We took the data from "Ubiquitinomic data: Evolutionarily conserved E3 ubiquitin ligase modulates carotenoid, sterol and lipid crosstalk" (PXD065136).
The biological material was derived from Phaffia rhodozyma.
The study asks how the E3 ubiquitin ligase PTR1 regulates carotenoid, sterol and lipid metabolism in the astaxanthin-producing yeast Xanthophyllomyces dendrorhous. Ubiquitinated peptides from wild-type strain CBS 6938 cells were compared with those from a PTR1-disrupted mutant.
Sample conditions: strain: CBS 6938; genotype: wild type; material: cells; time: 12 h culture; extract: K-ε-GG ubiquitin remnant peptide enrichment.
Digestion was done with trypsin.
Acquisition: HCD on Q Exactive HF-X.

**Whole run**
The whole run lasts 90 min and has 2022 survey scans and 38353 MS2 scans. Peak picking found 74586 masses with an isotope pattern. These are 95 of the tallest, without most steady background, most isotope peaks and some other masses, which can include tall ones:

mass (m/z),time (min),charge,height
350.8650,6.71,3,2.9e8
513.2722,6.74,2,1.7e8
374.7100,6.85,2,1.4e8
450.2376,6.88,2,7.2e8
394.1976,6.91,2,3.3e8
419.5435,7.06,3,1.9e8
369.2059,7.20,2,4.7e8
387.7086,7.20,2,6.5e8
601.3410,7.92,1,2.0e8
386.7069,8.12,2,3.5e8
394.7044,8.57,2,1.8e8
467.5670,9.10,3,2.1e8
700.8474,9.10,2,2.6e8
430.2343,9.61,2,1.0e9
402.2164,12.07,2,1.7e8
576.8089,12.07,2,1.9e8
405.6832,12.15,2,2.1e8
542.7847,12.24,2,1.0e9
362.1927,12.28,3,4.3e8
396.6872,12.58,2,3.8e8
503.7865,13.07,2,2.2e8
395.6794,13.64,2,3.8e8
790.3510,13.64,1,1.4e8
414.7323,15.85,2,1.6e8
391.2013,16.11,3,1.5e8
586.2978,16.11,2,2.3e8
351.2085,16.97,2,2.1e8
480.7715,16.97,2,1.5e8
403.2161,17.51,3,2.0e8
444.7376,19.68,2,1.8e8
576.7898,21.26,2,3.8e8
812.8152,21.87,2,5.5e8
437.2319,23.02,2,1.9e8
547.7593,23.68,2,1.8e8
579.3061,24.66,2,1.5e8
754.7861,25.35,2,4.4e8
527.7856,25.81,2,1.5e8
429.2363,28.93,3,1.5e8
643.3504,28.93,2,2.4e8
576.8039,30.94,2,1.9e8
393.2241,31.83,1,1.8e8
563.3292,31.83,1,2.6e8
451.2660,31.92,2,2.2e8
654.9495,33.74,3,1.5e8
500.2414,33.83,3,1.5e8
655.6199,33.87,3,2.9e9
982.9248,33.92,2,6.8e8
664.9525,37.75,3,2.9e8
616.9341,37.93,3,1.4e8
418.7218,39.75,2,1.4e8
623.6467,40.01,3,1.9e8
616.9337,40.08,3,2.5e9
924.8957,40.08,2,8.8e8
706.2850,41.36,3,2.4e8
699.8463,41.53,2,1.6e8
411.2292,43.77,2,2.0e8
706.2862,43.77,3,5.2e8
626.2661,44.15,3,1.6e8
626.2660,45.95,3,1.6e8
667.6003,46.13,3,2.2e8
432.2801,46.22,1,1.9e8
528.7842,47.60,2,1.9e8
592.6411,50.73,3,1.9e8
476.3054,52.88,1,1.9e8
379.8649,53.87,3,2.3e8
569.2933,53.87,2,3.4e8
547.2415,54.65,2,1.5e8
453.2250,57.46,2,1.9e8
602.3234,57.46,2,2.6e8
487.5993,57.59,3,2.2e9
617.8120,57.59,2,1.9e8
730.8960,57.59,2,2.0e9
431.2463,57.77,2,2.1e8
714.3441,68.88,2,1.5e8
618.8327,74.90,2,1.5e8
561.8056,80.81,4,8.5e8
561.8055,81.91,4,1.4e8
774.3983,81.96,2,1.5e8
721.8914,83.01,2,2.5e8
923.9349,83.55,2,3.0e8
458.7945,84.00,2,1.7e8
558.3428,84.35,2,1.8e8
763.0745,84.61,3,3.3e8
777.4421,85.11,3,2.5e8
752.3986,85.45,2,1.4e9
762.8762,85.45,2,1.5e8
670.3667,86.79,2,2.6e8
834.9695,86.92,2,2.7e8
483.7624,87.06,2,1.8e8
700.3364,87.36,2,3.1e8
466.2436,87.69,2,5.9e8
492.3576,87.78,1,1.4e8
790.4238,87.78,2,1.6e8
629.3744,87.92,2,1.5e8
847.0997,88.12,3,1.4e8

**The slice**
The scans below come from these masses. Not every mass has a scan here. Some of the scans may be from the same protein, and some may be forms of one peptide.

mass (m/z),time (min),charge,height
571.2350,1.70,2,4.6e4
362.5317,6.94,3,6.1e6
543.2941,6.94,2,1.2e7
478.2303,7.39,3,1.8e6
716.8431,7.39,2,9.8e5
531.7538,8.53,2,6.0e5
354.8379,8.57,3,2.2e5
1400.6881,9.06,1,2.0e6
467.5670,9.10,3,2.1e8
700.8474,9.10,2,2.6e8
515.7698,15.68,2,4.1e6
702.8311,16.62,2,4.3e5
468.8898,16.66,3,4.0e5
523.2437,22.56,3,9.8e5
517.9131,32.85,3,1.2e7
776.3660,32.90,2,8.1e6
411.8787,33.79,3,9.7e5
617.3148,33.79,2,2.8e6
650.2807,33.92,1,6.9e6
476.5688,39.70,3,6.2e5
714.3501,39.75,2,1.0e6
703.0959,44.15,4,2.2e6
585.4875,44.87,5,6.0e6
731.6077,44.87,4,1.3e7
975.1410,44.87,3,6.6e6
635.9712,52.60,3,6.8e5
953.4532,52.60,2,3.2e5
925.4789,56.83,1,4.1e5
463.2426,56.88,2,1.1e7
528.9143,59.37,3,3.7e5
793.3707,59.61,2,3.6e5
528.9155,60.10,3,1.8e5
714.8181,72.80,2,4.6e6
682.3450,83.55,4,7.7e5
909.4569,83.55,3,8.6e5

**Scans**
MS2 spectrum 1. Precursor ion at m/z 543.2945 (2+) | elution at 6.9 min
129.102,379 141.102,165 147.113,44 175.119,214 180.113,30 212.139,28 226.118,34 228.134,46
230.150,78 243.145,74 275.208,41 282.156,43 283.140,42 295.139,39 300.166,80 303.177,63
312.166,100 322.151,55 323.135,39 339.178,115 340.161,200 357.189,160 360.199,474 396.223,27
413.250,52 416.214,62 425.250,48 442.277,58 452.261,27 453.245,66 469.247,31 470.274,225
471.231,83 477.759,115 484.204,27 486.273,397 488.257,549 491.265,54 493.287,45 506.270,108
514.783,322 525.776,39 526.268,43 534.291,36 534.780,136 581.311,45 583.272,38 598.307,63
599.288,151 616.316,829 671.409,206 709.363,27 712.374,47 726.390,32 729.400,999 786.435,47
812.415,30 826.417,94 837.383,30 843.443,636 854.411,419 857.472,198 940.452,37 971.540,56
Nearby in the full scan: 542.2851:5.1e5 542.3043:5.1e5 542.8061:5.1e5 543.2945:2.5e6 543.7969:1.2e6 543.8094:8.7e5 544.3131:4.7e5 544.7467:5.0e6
Proposed peptide: K(gg)NIQQGQR
Match confidence: 99%
Could also be: none
Protein: Sugar transporter (A0A0F7SGX7, Phaffia rhodozyma)
Assigned peaks:
ion	m/z
y1	175.119
int NI	228.134
y2	303.177
b2-H2O	339.178
b2-NH3	340.161
b2	357.189
y3	360.199
a3	442.277
b3-H2O	452.261
b3-NH3	453.245
b3	470.274
y4-NH3	471.231
y4	488.257
precursor-H2O++	534.291
precursor-NH3++	534.780
y5-NH3	599.288
y5	616.316
b5-NH3	709.363
y6-NH3	712.374
b5	726.390
y6	729.400
y7-NH3	826.417
y7	843.443

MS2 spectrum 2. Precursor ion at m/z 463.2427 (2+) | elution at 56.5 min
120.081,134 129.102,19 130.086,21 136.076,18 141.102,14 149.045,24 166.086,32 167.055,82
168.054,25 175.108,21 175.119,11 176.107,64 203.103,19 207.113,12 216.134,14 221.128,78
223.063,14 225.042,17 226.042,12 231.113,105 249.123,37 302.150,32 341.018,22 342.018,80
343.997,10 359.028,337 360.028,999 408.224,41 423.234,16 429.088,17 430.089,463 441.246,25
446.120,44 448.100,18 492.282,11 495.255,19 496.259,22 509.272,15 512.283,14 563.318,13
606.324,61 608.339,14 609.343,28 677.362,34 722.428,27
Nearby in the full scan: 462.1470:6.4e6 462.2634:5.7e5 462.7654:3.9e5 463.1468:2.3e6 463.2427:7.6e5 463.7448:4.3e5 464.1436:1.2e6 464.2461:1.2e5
Proposed peptide: FTAPTK(gg)F
Match confidence: 90%
Could also be: none
Protein: Sugar transporter (A0A0F7SGX7, Phaffia rhodozyma)
Assigned peaks:
ion	m/z
immonium F	120.081
y1	166.086
a2	221.128
b2-H2O	231.113
b2	249.123
b3-H2O	302.150
y2	408.224
y3	509.272
y4	606.324
y5	677.362

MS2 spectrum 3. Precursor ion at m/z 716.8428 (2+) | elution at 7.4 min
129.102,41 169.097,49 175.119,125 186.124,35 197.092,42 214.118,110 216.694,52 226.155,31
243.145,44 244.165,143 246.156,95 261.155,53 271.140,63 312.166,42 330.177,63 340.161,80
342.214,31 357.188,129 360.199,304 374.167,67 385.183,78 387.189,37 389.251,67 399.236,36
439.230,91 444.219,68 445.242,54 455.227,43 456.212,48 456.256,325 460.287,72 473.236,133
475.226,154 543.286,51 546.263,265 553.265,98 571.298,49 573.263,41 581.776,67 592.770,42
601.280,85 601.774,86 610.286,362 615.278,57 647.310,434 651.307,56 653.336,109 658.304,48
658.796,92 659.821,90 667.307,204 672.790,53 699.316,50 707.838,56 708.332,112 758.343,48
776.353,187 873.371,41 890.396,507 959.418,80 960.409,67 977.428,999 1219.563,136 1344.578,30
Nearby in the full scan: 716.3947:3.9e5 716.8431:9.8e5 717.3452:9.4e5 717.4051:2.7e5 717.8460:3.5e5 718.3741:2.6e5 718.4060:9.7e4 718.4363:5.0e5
Proposed peptide: VNK(gg)SNETADNAR
Match confidence: 99%
Could also be: none
Protein: Sugar transporter (A0A0F7SGX7, Phaffia rhodozyma)
Assigned peaks:
ion	m/z
y1	175.119
a2	186.124
b2-NH3	197.092
b2	214.118
y2	246.156
int K(gg)S-H2O	312.166
int K(gg)S	330.177
int NK(gg)	357.188
y3	360.199
b3-NH3	439.230
int NK(gg)S	444.219
b3	456.256
y4	475.226
b4	543.286
y5	546.263
int K(gg)SNE	573.263
y10-H2O++	601.280
y10-NH3++	601.774
y10++	610.286
y6	647.310
y11-H2O++	658.304
y11-NH3++	658.796
y11++	667.307
precursor-H2O++	707.838
precursor-NH3++	708.332
y7-H2O	758.343
y7	776.353
y8-NH3	873.371
y8	890.396
y9-H2O	959.418
y9-NH3	960.409
y9	977.428
y10	1219.563

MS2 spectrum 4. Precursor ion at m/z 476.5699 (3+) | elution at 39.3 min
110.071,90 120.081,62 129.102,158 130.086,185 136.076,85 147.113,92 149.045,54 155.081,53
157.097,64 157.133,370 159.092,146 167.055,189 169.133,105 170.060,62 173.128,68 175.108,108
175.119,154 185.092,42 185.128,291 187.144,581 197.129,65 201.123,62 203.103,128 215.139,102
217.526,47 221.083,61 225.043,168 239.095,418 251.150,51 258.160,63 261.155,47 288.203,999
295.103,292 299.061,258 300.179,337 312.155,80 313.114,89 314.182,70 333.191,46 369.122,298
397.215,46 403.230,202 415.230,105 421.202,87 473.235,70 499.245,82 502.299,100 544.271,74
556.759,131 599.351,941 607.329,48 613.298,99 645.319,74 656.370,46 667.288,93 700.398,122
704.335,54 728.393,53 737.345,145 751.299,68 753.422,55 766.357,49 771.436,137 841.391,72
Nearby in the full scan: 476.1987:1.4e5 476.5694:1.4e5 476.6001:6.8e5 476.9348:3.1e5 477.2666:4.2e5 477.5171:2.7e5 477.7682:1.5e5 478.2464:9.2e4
Proposed peptide: TTIDGVHNEQWK
Match confidence: 90%
Could also be: none
Protein: Sugar transporter (A0A0F7SGX7, Phaffia rhodozyma)
Assigned peaks:
ion	m/z
immonium H	110.071
y1-H2O	129.102
y1-NH3	130.086
y1	147.113
immonium W	159.092
a2	175.108
b2-H2O	185.092
b2	203.103
y2	333.191
y6++	421.202
y8++	499.245
y9++	556.759
y10++	613.298
y5	704.335
y6	841.391

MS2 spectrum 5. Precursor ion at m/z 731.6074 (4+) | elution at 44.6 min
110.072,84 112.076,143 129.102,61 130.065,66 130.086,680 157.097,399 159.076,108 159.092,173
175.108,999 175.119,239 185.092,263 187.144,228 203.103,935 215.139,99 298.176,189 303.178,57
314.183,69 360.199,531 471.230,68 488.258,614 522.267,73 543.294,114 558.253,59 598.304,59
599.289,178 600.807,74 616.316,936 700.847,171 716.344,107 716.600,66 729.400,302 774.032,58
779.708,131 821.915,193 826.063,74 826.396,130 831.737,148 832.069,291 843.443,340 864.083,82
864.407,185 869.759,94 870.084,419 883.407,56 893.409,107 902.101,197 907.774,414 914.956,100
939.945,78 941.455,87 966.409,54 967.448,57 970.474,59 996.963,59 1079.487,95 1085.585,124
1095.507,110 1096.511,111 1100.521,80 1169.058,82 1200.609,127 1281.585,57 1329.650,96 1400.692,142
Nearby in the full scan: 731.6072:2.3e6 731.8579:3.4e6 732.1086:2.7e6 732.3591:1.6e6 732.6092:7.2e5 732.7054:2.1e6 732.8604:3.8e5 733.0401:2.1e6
Relative to scan 1, this peptide measures about 1837.83 Da heavier. Recurring here: that scan's y1, y2, y3, y4, y5, y6 and y7.
Proposed peptide: TTIDGVHNEQWK(gg)AEDK(gg)NIQQGQR
Match confidence: 90%
Could also be: none
Protein: Sugar transporter (A0A0F7SGX7, Phaffia rhodozyma)
Assigned peaks:
ion	m/z
immonium H	110.072
int GV-CO	129.102
int GV	157.097
immonium W	159.092
a2	175.108
y1	175.119
b2-H2O	185.092
int TI-CO	187.144
b2	203.103
int TI	215.139
b3-H2O	298.176
y2	303.178
int K(gg)A	314.183
y3	360.199
y4-NH3	471.230
y4	488.258
y8++	543.294
int K(gg)AED	558.253
y5-NH3	599.289
y9++	600.807
y5	616.316
y11++	700.847
y6	729.400
y17+++	779.708
y12++	821.915
y19+++	831.737
y19+++ iso1	832.069
y7	843.443
y20+++	870.084
y21+++	907.774
y13++	914.956
y22+++	941.455
b9	967.448
y14-NH3++	970.474
y8	1085.585
b10	1095.507
b10 iso1	1096.511
y16++	1100.521
y17++	1169.058
y9	1200.609
b11	1281.585
y10	1329.650
y11	1400.692

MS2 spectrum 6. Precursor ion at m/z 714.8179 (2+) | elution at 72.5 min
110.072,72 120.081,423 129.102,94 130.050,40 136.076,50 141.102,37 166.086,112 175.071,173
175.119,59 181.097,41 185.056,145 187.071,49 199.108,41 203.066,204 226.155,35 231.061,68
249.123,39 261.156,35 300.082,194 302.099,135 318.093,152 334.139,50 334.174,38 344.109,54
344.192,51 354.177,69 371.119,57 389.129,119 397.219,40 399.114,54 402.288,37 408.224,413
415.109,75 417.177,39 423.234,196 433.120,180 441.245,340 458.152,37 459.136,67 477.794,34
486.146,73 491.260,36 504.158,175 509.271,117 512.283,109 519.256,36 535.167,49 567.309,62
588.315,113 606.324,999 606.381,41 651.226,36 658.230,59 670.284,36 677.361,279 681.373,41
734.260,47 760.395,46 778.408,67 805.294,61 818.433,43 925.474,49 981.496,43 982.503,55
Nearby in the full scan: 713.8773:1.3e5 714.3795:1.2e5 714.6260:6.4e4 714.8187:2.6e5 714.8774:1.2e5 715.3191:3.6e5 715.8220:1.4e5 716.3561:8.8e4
Against scan 2, this peptide measures about 503.15 Da heavier. The peaks in common include that scan's y1, y2, y3, y4 and y5.
Proposed peptide: DSDDAFTAPTK(gg)F
Match confidence: 99%
Could also be: none
Protein: Sugar transporter (A0A0F7SGX7, Phaffia rhodozyma)
Assigned peaks:
ion	m/z
immonium F	120.081
y1	166.086
a2	175.071
int PT-H2O	181.097
b2-H2O	185.056
int DA	187.071
int PT	199.108
b2	203.066
int DD	231.061
int FT	249.123
b3-H2O	300.082
int DDA	302.099
b3	318.093
int DAF	334.139
int TK(gg)	344.192
int SDDA	389.129
y2	408.224
b4-H2O	415.109
int PTK(gg)-H2O	423.234
b4	433.120
int PTK(gg)	441.245
b5-H2O	486.146
y3-H2O	491.260
b5	504.158
y3	509.271
int APTK(gg)	512.283
y4-H2O	588.315
y4	606.324
b6	651.226
y5	677.361
b7-H2O	734.260
y6-H2O	760.395
y6	778.408
b8-H2O	805.294
y7	925.474

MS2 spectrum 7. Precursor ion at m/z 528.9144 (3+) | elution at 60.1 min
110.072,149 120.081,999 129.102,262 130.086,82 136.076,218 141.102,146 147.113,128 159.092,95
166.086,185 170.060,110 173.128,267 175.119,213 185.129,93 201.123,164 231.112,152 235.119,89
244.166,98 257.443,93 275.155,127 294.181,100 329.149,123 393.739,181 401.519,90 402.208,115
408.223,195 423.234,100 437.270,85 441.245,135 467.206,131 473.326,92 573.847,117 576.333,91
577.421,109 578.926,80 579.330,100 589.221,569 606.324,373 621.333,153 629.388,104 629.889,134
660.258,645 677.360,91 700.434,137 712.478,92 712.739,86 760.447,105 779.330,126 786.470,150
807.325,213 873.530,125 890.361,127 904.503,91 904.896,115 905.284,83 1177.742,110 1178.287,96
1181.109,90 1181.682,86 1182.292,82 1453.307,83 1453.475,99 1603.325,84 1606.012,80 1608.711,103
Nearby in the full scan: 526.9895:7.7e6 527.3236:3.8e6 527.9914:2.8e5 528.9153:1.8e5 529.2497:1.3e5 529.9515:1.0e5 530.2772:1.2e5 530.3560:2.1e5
Compared with scan 6, the neutral mass is about 156.10 Da heavier. Recurring here: scan 6's y1, y2, y4 and y5. Moved by the same mass: scan 6's b4 to 589.221 (b5 here), b5 to 660.258 (b6 here), b6 to 807.325 (b7 here).
Proposed peptide: RDSDDAFTAPTK(gg)F
Match confidence: 99%
Could also be: none
Protein: Sugar transporter (A0A0F7SGX7, Phaffia rhodozyma)
Assigned peaks:
ion	m/z
immonium F	120.081
y1	166.086
y2	408.223
int PTK(gg)-H2O	423.234
int PTK(gg)	441.245
b5	589.221
y4	606.324
b6	660.258
y5	677.360
a7	779.330
b7	807.325
b8-H2O	890.361

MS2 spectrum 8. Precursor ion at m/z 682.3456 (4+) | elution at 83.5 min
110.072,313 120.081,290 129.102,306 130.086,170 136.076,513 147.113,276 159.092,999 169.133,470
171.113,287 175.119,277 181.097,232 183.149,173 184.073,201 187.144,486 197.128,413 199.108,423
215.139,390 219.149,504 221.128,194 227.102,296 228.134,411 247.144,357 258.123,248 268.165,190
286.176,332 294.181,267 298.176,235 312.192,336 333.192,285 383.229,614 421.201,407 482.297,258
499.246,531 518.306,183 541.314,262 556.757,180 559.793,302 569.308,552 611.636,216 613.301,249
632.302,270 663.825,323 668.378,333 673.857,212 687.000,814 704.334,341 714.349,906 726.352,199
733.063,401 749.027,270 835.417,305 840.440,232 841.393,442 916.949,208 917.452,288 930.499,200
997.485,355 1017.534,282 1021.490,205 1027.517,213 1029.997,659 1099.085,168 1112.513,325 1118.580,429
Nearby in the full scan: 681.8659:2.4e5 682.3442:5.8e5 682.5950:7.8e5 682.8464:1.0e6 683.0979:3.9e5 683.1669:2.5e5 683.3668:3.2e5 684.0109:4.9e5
Against scan 4, this peptide measures about 1298.67 Da heavier. Recurring here: that scan's y1, y2, y5, y6, y6++, y8++, y9++ and y10++.
Proposed peptide: VPTLAWPEYK(gg)TTIDGVHNEQWK
Match confidence: 99%
Could also be: none
Protein: Sugar transporter (A0A0F7SGX7, Phaffia rhodozyma)
Assigned peaks:
ion	m/z
immonium H	110.072
y1-H2O	129.102
y1-NH3	130.086
immonium Y	136.076
y1	147.113
immonium W	159.092
a2	169.133
int PT-CO	171.113
int PT-H2O	181.097
int TL-CO	187.144
b2	197.128
int PT	199.108
int TL	215.139
int PE	227.102
int AW	258.123
int TLA-H2O	268.165
int TLA	286.176
int PTL-H2O	294.181
b3	298.176
int PTL	312.192
y2	333.192
int PTLA	383.229
y6++	421.201
b5	482.297
y8++	499.246
y9++	556.757
int PTLAW	569.308
y14+++	611.636
y10++	613.301
int PEYK(gg)	632.302
y11++	663.825
b6	668.378
y16+++	687.000
y5	704.334
y12++	714.349
y17+++	749.027
y13++	835.417
y6	841.393
y14++	916.949
y14++ iso1	917.452
y8	997.485
y16-NH3++	1021.490
y16++	1029.997
y9	1112.513

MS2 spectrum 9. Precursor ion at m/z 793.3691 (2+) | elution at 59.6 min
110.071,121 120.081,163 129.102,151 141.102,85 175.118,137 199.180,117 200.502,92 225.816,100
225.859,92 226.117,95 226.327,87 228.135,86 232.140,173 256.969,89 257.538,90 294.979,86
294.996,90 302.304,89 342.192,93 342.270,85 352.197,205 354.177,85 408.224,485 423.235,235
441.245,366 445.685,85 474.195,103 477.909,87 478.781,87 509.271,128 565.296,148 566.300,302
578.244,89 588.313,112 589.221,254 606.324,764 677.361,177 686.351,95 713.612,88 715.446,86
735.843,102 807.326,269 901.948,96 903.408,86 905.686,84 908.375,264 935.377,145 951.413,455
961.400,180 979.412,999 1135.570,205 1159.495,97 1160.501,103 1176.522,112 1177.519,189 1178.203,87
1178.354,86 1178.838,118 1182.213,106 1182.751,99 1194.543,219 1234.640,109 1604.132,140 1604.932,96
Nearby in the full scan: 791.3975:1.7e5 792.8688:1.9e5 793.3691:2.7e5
Proposed peptide: RDSDDAFTAPTK(gg)F at M+1
Match confidence: 99%
Could also be: none
Protein: Sugar transporter (A0A0F7SGX7, Phaffia rhodozyma)
Assigned peaks:
ion	m/z
immonium F	120.081
y2	408.224
int PTK(gg)-H2O	423.235
int PTK(gg)	441.245
b8-H2O++	445.685
b4	474.195
y3	509.271
y4-H2O	588.313
b5	589.221
y4	606.324
y5	677.361
b7	807.326
b8	908.375
a9	951.413
b9-H2O	961.400
b9	979.412
b11-H2O	1159.495
b11-H2O iso1	1160.501
b11	1177.519

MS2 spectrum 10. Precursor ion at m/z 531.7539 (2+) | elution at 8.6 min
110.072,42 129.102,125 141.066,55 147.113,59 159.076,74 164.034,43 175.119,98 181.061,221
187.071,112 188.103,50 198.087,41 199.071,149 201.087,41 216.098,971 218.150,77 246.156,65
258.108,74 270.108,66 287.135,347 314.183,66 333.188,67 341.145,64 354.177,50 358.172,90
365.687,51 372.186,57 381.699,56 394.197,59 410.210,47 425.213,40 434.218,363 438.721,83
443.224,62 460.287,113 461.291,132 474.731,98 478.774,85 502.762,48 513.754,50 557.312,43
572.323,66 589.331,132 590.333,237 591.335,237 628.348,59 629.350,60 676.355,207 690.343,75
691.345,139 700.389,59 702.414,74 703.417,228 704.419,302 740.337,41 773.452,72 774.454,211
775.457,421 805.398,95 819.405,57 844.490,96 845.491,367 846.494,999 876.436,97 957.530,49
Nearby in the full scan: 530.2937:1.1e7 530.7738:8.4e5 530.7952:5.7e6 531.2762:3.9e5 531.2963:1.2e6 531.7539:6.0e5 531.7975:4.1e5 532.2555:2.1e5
Proposed peptide: ADAEK(gg)GMAR
Match confidence: 99%
Could also be: none
Protein: Sugar transporter (A0A0F7SGX7, Phaffia rhodozyma)
Assigned peaks:
ion	m/z
a2	159.076
y1	175.119
b2	187.071
y2	246.156
b3	258.108
y6-H2O++	394.197
y4	434.218
y7++	438.721
y5	676.355
y6	805.398
y7	876.436

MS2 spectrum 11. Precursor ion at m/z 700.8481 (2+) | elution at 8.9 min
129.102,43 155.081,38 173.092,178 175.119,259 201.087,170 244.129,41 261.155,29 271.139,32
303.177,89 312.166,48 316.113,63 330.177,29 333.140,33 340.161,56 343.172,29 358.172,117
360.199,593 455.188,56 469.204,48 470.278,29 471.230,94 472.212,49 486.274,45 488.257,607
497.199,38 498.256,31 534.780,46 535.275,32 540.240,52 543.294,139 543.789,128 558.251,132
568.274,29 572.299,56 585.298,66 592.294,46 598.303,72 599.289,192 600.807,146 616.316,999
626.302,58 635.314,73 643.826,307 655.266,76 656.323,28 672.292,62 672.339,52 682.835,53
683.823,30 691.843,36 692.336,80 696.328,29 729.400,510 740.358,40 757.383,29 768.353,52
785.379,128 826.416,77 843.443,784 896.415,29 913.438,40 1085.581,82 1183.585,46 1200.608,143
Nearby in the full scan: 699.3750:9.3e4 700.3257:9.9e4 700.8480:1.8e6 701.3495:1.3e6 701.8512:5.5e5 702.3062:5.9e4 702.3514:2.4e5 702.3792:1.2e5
Relative to scan 1, this peptide measures about 315.11 Da heavier. Shared peaks include that scan's y1, y2, y3, y4, y5, y6 and y7. Shifted by that mass: that scan's b2 to 672.292 (b5 here), b3 to 785.379 (b6 here).
Proposed peptide: AEDK(gg)NIQQGQR
Match confidence: 99%
Could also be: none
Protein: Sugar transporter (A0A0F7SGX7, Phaffia rhodozyma)
Assigned peaks:
ion	m/z
a2	173.092
y1	175.119
b2	201.087
y2	303.177
b3	316.113
int DK(gg)-CO	330.177
y3-NH3	343.172
int DK(gg)	358.172
y3	360.199
y4-NH3	471.230
int DK(gg)N	472.212
y4	488.257
y8-NH3++	534.780
b4-H2O	540.240
y8++	543.294
b4	558.251
int DK(gg)NI	585.298
y9-NH3++	592.294
y5-NH3	599.289
y9++	600.807
y5	616.316
b5-NH3	655.266
y10-H2O++	656.323
b5	672.292
precursor-H2O++	691.843
precursor-NH3++	692.336
y6	729.400
a6	757.383
b6-NH3	768.353
b6	785.379
y7-NH3	826.416
y7	843.443
b7-NH3	896.415
b7	913.438
y8	1085.581
y9-NH3	1183.585
y9	1200.608

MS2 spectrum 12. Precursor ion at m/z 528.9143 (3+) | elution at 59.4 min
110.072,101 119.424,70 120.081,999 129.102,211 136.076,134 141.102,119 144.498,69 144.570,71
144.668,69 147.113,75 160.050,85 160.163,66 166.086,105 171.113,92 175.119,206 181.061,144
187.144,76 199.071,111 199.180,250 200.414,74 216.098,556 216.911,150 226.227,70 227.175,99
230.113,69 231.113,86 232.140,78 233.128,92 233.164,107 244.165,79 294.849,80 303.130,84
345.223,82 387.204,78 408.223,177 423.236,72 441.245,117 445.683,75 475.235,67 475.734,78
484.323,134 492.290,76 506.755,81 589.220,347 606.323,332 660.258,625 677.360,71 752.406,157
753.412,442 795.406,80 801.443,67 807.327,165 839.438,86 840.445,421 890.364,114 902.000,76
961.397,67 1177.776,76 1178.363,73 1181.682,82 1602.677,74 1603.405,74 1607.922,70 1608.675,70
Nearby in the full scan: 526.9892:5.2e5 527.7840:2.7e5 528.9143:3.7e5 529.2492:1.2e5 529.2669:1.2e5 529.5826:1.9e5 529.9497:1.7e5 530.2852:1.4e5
The same precursor as scan 7. The peaks in common include that scan's b5, b6, b7, y1, y2, y4 and y5.
Proposed peptide: RDSDDAFTAPTK(gg)F
Match confidence: 99%
Could also be: none
Protein: Sugar transporter (A0A0F7SGX7, Phaffia rhodozyma)
Assigned peaks:
ion	m/z
immonium F	120.081
y1	166.086
y2	408.223
int PTK(gg)-H2O	423.236
int PTK(gg)	441.245
b8-H2O++	445.683
b5	589.220
y4	606.323
b6	660.258
y5	677.360
b7	807.327
b8-H2O	890.364
b9-H2O	961.397

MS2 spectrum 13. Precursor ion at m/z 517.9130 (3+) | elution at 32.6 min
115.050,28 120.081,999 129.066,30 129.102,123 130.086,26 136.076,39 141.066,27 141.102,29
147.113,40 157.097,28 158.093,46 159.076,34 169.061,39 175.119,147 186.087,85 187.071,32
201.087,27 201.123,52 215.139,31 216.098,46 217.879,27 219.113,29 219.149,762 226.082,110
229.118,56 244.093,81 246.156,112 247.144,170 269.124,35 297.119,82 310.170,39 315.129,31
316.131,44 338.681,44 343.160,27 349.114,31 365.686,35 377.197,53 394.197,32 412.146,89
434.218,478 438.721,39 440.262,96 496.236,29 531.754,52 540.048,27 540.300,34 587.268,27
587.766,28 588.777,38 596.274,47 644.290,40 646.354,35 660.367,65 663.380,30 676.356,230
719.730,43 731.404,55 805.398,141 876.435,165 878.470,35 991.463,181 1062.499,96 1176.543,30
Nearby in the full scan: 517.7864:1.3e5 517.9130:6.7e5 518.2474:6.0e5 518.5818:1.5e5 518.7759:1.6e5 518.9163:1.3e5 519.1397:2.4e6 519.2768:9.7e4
Against scan 10, the neutral mass is about 489.22 Da heavier. The peaks in common include that scan's y1, y2, y4, y5, y6, y7 and y7++.
Proposed peptide: FVENADAEK(gg)GMAR
Match confidence: 99%
Could also be: none
Protein: Sugar transporter (A0A0F7SGX7, Phaffia rhodozyma)
Assigned peaks:
ion	m/z
immonium F	120.081
y1-NH3	158.093
int AD-CO	159.076
y1	175.119
int NA	186.087
int AD	187.071
int AE	201.087
int VE-CO	201.123
int EN-CO	216.098
a2	219.149
int EN-H2O	226.082
int VE	229.118
int EN	244.093
y2	246.156
b2	247.144
int ENA-H2O	297.119
int ENA	315.129
y5++	338.681
int VEN	343.160
y3	377.197
y6-H2O++	394.197
y4	434.218
y7++	438.721
y8++	496.236
y9++	531.754
y10++	588.777
y11-H2O++	644.290
y5	676.356
y6	805.398
y7	876.435
y8	991.463
y9	1062.499
y10	1176.543

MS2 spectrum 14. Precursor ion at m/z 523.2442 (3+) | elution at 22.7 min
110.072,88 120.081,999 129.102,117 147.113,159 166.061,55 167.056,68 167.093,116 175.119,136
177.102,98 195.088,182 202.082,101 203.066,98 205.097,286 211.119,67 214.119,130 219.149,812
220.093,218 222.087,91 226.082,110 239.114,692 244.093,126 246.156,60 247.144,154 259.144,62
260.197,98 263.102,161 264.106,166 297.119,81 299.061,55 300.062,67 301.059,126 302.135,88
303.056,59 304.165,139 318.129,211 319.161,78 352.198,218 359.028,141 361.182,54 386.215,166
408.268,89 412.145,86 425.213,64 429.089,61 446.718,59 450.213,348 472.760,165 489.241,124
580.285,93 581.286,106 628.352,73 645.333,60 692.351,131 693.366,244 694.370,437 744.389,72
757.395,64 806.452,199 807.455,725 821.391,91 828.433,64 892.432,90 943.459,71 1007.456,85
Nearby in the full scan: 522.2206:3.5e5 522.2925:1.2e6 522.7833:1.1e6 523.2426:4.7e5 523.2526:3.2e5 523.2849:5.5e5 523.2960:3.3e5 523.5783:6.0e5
Relative to scan 13, the neutral mass is about 15.99 Da heavier. The peaks in common include that scan's b2, y1 and y2. Moved by the same mass, divided by the ion's charge: that scan's y4 to 450.213, y5 to 692.351, y6 to 821.391, y7 to 892.432, y7++ to 446.718.
Proposed peptide: FVENADAEK(gg)GM(ox)AR
Match confidence: 99%
Could also be: none
Protein: Sugar transporter (A0A0F7SGX7, Phaffia rhodozyma)
Assigned peaks:
ion	m/z
immonium F	120.081
y1	175.119
a2	219.149
y2	246.156
b2	247.144
y4-CH4SO	386.215
y7++	446.718
y4	450.213
y5-CH4SO	628.352
y5	692.351
y6-CH4SO	757.395
y6	821.391
y7-CH4SO	828.433
y7	892.432
y8-CH4SO	943.459
y8	1007.456
Likely also present: THIIQYNR, charge 2, m/z 522.78; its peaks: b2 239.114, b3 352.198, y4 580.285, y5 693.366, y6 806.452

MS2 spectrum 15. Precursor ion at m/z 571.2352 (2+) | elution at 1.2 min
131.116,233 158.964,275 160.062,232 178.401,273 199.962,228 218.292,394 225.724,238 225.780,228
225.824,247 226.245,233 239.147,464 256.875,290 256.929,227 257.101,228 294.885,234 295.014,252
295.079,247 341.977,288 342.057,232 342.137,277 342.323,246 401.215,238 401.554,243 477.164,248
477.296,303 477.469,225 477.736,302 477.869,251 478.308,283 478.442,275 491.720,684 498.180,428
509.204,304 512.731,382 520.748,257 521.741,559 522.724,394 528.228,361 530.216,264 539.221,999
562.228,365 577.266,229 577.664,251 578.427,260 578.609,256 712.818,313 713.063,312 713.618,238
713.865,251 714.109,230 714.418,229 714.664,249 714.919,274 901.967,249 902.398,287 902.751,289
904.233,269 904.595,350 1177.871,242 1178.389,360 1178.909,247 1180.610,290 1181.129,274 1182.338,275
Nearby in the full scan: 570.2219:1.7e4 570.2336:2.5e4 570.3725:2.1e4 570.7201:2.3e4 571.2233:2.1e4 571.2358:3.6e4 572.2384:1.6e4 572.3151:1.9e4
Proposed peptide: no reliable match

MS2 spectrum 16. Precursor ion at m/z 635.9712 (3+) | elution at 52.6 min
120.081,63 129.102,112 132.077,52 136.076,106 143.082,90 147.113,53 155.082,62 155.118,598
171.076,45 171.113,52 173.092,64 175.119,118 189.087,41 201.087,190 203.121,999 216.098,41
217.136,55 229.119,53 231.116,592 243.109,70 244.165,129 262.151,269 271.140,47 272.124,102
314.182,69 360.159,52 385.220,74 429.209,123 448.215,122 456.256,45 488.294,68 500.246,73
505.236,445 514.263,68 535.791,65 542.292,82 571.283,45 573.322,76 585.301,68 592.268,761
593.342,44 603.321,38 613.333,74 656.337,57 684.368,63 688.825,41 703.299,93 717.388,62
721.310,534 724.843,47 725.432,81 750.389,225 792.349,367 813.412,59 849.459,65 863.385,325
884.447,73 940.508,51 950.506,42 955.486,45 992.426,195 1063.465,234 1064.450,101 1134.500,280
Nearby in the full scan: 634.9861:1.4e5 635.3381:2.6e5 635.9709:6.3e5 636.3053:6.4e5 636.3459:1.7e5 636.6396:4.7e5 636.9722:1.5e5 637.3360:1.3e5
Proposed peptide: VMLDAK(gg)AAEAAESGGESR
Match confidence: 99%
Could also be: none
Protein: Sugar transporter (A0A0F7SGX7, Phaffia rhodozyma)
Assigned peaks:
ion	m/z
int AA	143.082
int AE-CO	173.092
y1	175.119
int AE	201.087
a2	203.121
y4-NH3++	216.098
int LD	229.119
b2	231.116
y2	262.151
int AAE	272.124
int AK(gg)	314.182
int MLD	360.159
int AK(gg)A	385.220
int DAK(gg)	429.209
y4	448.215
int AK(gg)AA	456.256
int DAK(gg)A	500.246
y5	505.236
int K(gg)AAE	514.263
int LDAK(gg)	542.292
y6	592.268
y13++	688.825
y7-H2O	703.299
y7	721.310
y8	792.349
y9	863.385
y10	992.426
y11	1063.465
y12	1134.500

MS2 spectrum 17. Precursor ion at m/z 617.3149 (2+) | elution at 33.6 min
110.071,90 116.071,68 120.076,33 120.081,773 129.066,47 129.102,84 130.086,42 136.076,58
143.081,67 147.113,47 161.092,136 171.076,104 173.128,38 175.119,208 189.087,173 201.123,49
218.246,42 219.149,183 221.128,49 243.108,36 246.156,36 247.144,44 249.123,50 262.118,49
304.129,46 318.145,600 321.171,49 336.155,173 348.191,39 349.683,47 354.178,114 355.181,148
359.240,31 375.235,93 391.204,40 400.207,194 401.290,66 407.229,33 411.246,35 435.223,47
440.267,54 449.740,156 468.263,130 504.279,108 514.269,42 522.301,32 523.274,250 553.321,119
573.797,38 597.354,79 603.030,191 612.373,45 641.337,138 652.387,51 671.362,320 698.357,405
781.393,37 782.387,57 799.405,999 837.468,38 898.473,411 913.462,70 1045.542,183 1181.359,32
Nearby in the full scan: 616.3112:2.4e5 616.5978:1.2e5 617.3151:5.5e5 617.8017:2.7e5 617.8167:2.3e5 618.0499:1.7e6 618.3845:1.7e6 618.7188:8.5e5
Proposed peptide: STFVTGHESIR
Match confidence: 99%
Could also be: none
Protein: DUF1348-domain-containing protein (A0A0F7SMA7, Phaffia rhodozyma)
Assigned peaks:
ion	m/z
immonium H	110.071
immonium F	120.081
a2	161.092
b2-H2O	171.076
int VT-CO	173.128
y1	175.119
b2	189.087
int VT	201.123
int FV-CO	219.149
int TF-CO	221.128
int FV	247.144
int TF	249.123
b3-H2O	318.145
y5++	321.171
b3	336.155
int TFV	348.191
y6++	349.683
y3	375.235
y7-H2O++	391.204
y7++	400.207
a4	407.229
b4	435.223
y8++	449.740
y4	504.279
y9-H2O++	514.269
y9++	523.274
y10++	573.797
y5	641.337
y6	698.357
y7-H2O	781.393
y7	799.405
y8	898.473
y9	1045.542

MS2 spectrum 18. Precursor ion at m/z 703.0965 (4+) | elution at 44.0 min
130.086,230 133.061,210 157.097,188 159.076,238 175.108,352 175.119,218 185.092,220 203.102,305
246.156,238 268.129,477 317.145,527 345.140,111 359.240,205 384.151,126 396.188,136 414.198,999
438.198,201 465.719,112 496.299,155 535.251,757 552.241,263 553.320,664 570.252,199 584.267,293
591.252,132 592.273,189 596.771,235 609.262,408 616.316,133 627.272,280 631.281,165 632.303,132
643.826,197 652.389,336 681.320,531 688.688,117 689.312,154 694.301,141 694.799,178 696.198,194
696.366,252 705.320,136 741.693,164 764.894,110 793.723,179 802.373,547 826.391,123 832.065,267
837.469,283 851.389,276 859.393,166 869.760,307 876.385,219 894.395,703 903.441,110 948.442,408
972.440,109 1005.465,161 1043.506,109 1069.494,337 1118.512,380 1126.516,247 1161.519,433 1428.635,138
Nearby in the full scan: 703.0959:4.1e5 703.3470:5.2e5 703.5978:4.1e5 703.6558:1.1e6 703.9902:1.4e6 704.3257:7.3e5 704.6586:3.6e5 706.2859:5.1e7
Relative to scan 5, the neutral mass is about 114.04 Da lighter. Recurring here: that scan's b2, y1 and y5. Shifted by that mass, divided by the ion's charge: scan 5's y11++ to 643.826, y12++ to 764.894, y16++ to 1043.506, y17+++ to 741.693, y19+++ to 793.723.
Proposed peptide: TTIDGVHNEQWK(gg)AEDKNIQQGQR
Match confidence: 75%
Could also be: TTIDGVHNEQWKAEDK(gg)NIQQGQR, 15%
The doubt is over which residue is modified.
Protein: Sugar transporter (A0A0F7SGX7, Phaffia rhodozyma)
Assigned peaks (first sequence):
ion	m/z
a2	175.108
y1	175.119
b2-H2O	185.092
b2	203.102
y5	616.316
y11++	643.826
y17+++	741.693
y12++	764.894
y19+++	793.723
y20+++	832.065
y21+++	869.760
y22+++	903.441
y16++	1043.506

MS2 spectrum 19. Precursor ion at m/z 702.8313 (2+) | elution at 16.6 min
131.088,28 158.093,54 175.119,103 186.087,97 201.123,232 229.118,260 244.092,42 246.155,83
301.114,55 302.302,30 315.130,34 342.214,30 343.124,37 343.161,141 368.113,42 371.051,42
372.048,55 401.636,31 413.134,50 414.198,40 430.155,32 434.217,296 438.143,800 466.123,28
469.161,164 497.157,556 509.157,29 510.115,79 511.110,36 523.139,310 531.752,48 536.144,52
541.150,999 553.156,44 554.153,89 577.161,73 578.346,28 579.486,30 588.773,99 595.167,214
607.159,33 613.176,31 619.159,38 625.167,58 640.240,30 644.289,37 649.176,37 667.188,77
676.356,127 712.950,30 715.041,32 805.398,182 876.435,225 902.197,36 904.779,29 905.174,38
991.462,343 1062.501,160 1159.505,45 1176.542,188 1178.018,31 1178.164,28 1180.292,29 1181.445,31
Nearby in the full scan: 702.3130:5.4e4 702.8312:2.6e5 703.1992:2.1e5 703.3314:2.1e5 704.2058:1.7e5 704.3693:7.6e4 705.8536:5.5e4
Against scan 13, the neutral mass is about 147.07 Da lighter. Shared peaks include scan 13's y5, y6, y7, y8, y9, y9++, y10 and y10++.
Proposed peptide: VENADAEK(gg)GMAR
Match confidence: 99%
Could also be: none
Protein: Sugar transporter (A0A0F7SGX7, Phaffia rhodozyma)
Assigned peaks:
ion	m/z
y1-NH3	158.093
y1	175.119
a2	201.123
b2	229.118
y2	246.155
int NAD	301.114
int ENA	315.130
b3	343.161
b4	414.198
int ENAD	430.155
y4	434.217
y9++	531.752
y10++	588.773
y11-H2O++	644.289
y5	676.356
y6	805.398
y7	876.435
y8	991.462
y9	1062.501
b10	1159.505
y10	1176.542

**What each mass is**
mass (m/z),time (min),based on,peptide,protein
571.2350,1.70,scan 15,no label,-
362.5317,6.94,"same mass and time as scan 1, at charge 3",K(gg)NIQQGQR,Sugar transporter (A0A0F7SGX7)
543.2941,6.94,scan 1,K(gg)NIQQGQR,Sugar transporter (A0A0F7SGX7)
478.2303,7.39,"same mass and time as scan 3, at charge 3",VNK(gg)SNETADNAR,Sugar transporter (A0A0F7SGX7)
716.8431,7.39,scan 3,VNK(gg)SNETADNAR,Sugar transporter (A0A0F7SGX7)
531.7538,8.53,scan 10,ADAEK(gg)GMAR,Sugar transporter (A0A0F7SGX7)
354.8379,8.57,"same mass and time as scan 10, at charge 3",ADAEK(gg)GMAR,Sugar transporter (A0A0F7SGX7)
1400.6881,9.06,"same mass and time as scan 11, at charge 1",AEDK(gg)NIQQGQR,Sugar transporter (A0A0F7SGX7)
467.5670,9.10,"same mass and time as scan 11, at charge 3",AEDK(gg)NIQQGQR,Sugar transporter (A0A0F7SGX7)
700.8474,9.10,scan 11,AEDK(gg)NIQQGQR,Sugar transporter (A0A0F7SGX7)
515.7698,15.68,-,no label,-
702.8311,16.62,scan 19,VENADAEK(gg)GMAR,Sugar transporter (A0A0F7SGX7)
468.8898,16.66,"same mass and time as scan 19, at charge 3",VENADAEK(gg)GMAR,Sugar transporter (A0A0F7SGX7)
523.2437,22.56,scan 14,FVENADAEK(gg)GM(ox)AR,Sugar transporter (A0A0F7SGX7)
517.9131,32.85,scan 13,FVENADAEK(gg)GMAR,Sugar transporter (A0A0F7SGX7)
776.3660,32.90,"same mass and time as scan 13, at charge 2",FVENADAEK(gg)GMAR,Sugar transporter (A0A0F7SGX7)
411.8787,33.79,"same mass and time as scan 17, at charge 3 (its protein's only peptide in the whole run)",STFVTGHESIR,DUF1348-domain-containing protein (A0A0F7SMA7) (rests on one peptide)
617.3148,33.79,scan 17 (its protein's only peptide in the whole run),STFVTGHESIR,DUF1348-domain-containing protein (A0A0F7SMA7) (rests on one peptide)
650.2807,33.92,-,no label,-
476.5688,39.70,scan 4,TTIDGVHNEQWK,Sugar transporter (A0A0F7SGX7)
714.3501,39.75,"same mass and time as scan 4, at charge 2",TTIDGVHNEQWK,Sugar transporter (A0A0F7SGX7)
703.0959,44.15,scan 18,TTIDGVHNEQWK(gg)AEDKNIQQGQR (site uncertain),Sugar transporter (A0A0F7SGX7)
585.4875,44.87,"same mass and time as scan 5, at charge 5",TTIDGVHNEQWK(gg)AEDK(gg)NIQQGQR,Sugar transporter (A0A0F7SGX7)
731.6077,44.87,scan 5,TTIDGVHNEQWK(gg)AEDK(gg)NIQQGQR,Sugar transporter (A0A0F7SGX7)
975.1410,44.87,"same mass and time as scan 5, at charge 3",TTIDGVHNEQWK(gg)AEDK(gg)NIQQGQR,Sugar transporter (A0A0F7SGX7)
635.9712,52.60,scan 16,VMLDAK(gg)AAEAAESGGESR,Sugar transporter (A0A0F7SGX7)
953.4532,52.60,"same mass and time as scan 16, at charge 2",VMLDAK(gg)AAEAAESGGESR,Sugar transporter (A0A0F7SGX7)
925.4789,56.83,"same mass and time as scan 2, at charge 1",FTAPTK(gg)F,Sugar transporter (A0A0F7SGX7)
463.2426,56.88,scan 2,FTAPTK(gg)F,Sugar transporter (A0A0F7SGX7)
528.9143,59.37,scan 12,RDSDDAFTAPTK(gg)F,Sugar transporter (A0A0F7SGX7)
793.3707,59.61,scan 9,RDSDDAFTAPTK(gg)F at M+1,Sugar transporter (A0A0F7SGX7)
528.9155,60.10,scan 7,RDSDDAFTAPTK(gg)F,Sugar transporter (A0A0F7SGX7)
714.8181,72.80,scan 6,DSDDAFTAPTK(gg)F,Sugar transporter (A0A0F7SGX7)
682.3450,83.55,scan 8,VPTLAWPEYK(gg)TTIDGVHNEQWK,Sugar transporter (A0A0F7SGX7)
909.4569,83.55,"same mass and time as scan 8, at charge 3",VPTLAWPEYK(gg)TTIDGVHNEQWK,Sugar transporter (A0A0F7SGX7)

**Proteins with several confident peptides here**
- Scans 1, 2, 3, 4, 5, 6, 7, 8, 9, 10, 11, 12, 13, 14, 16, 18 and 19: 13 peptides of Sugar transporter (A0A0F7SGX7, Phaffia rhodozyma). These scans cover residues 229-240, 244-261 and 478-536 of its 536 residues.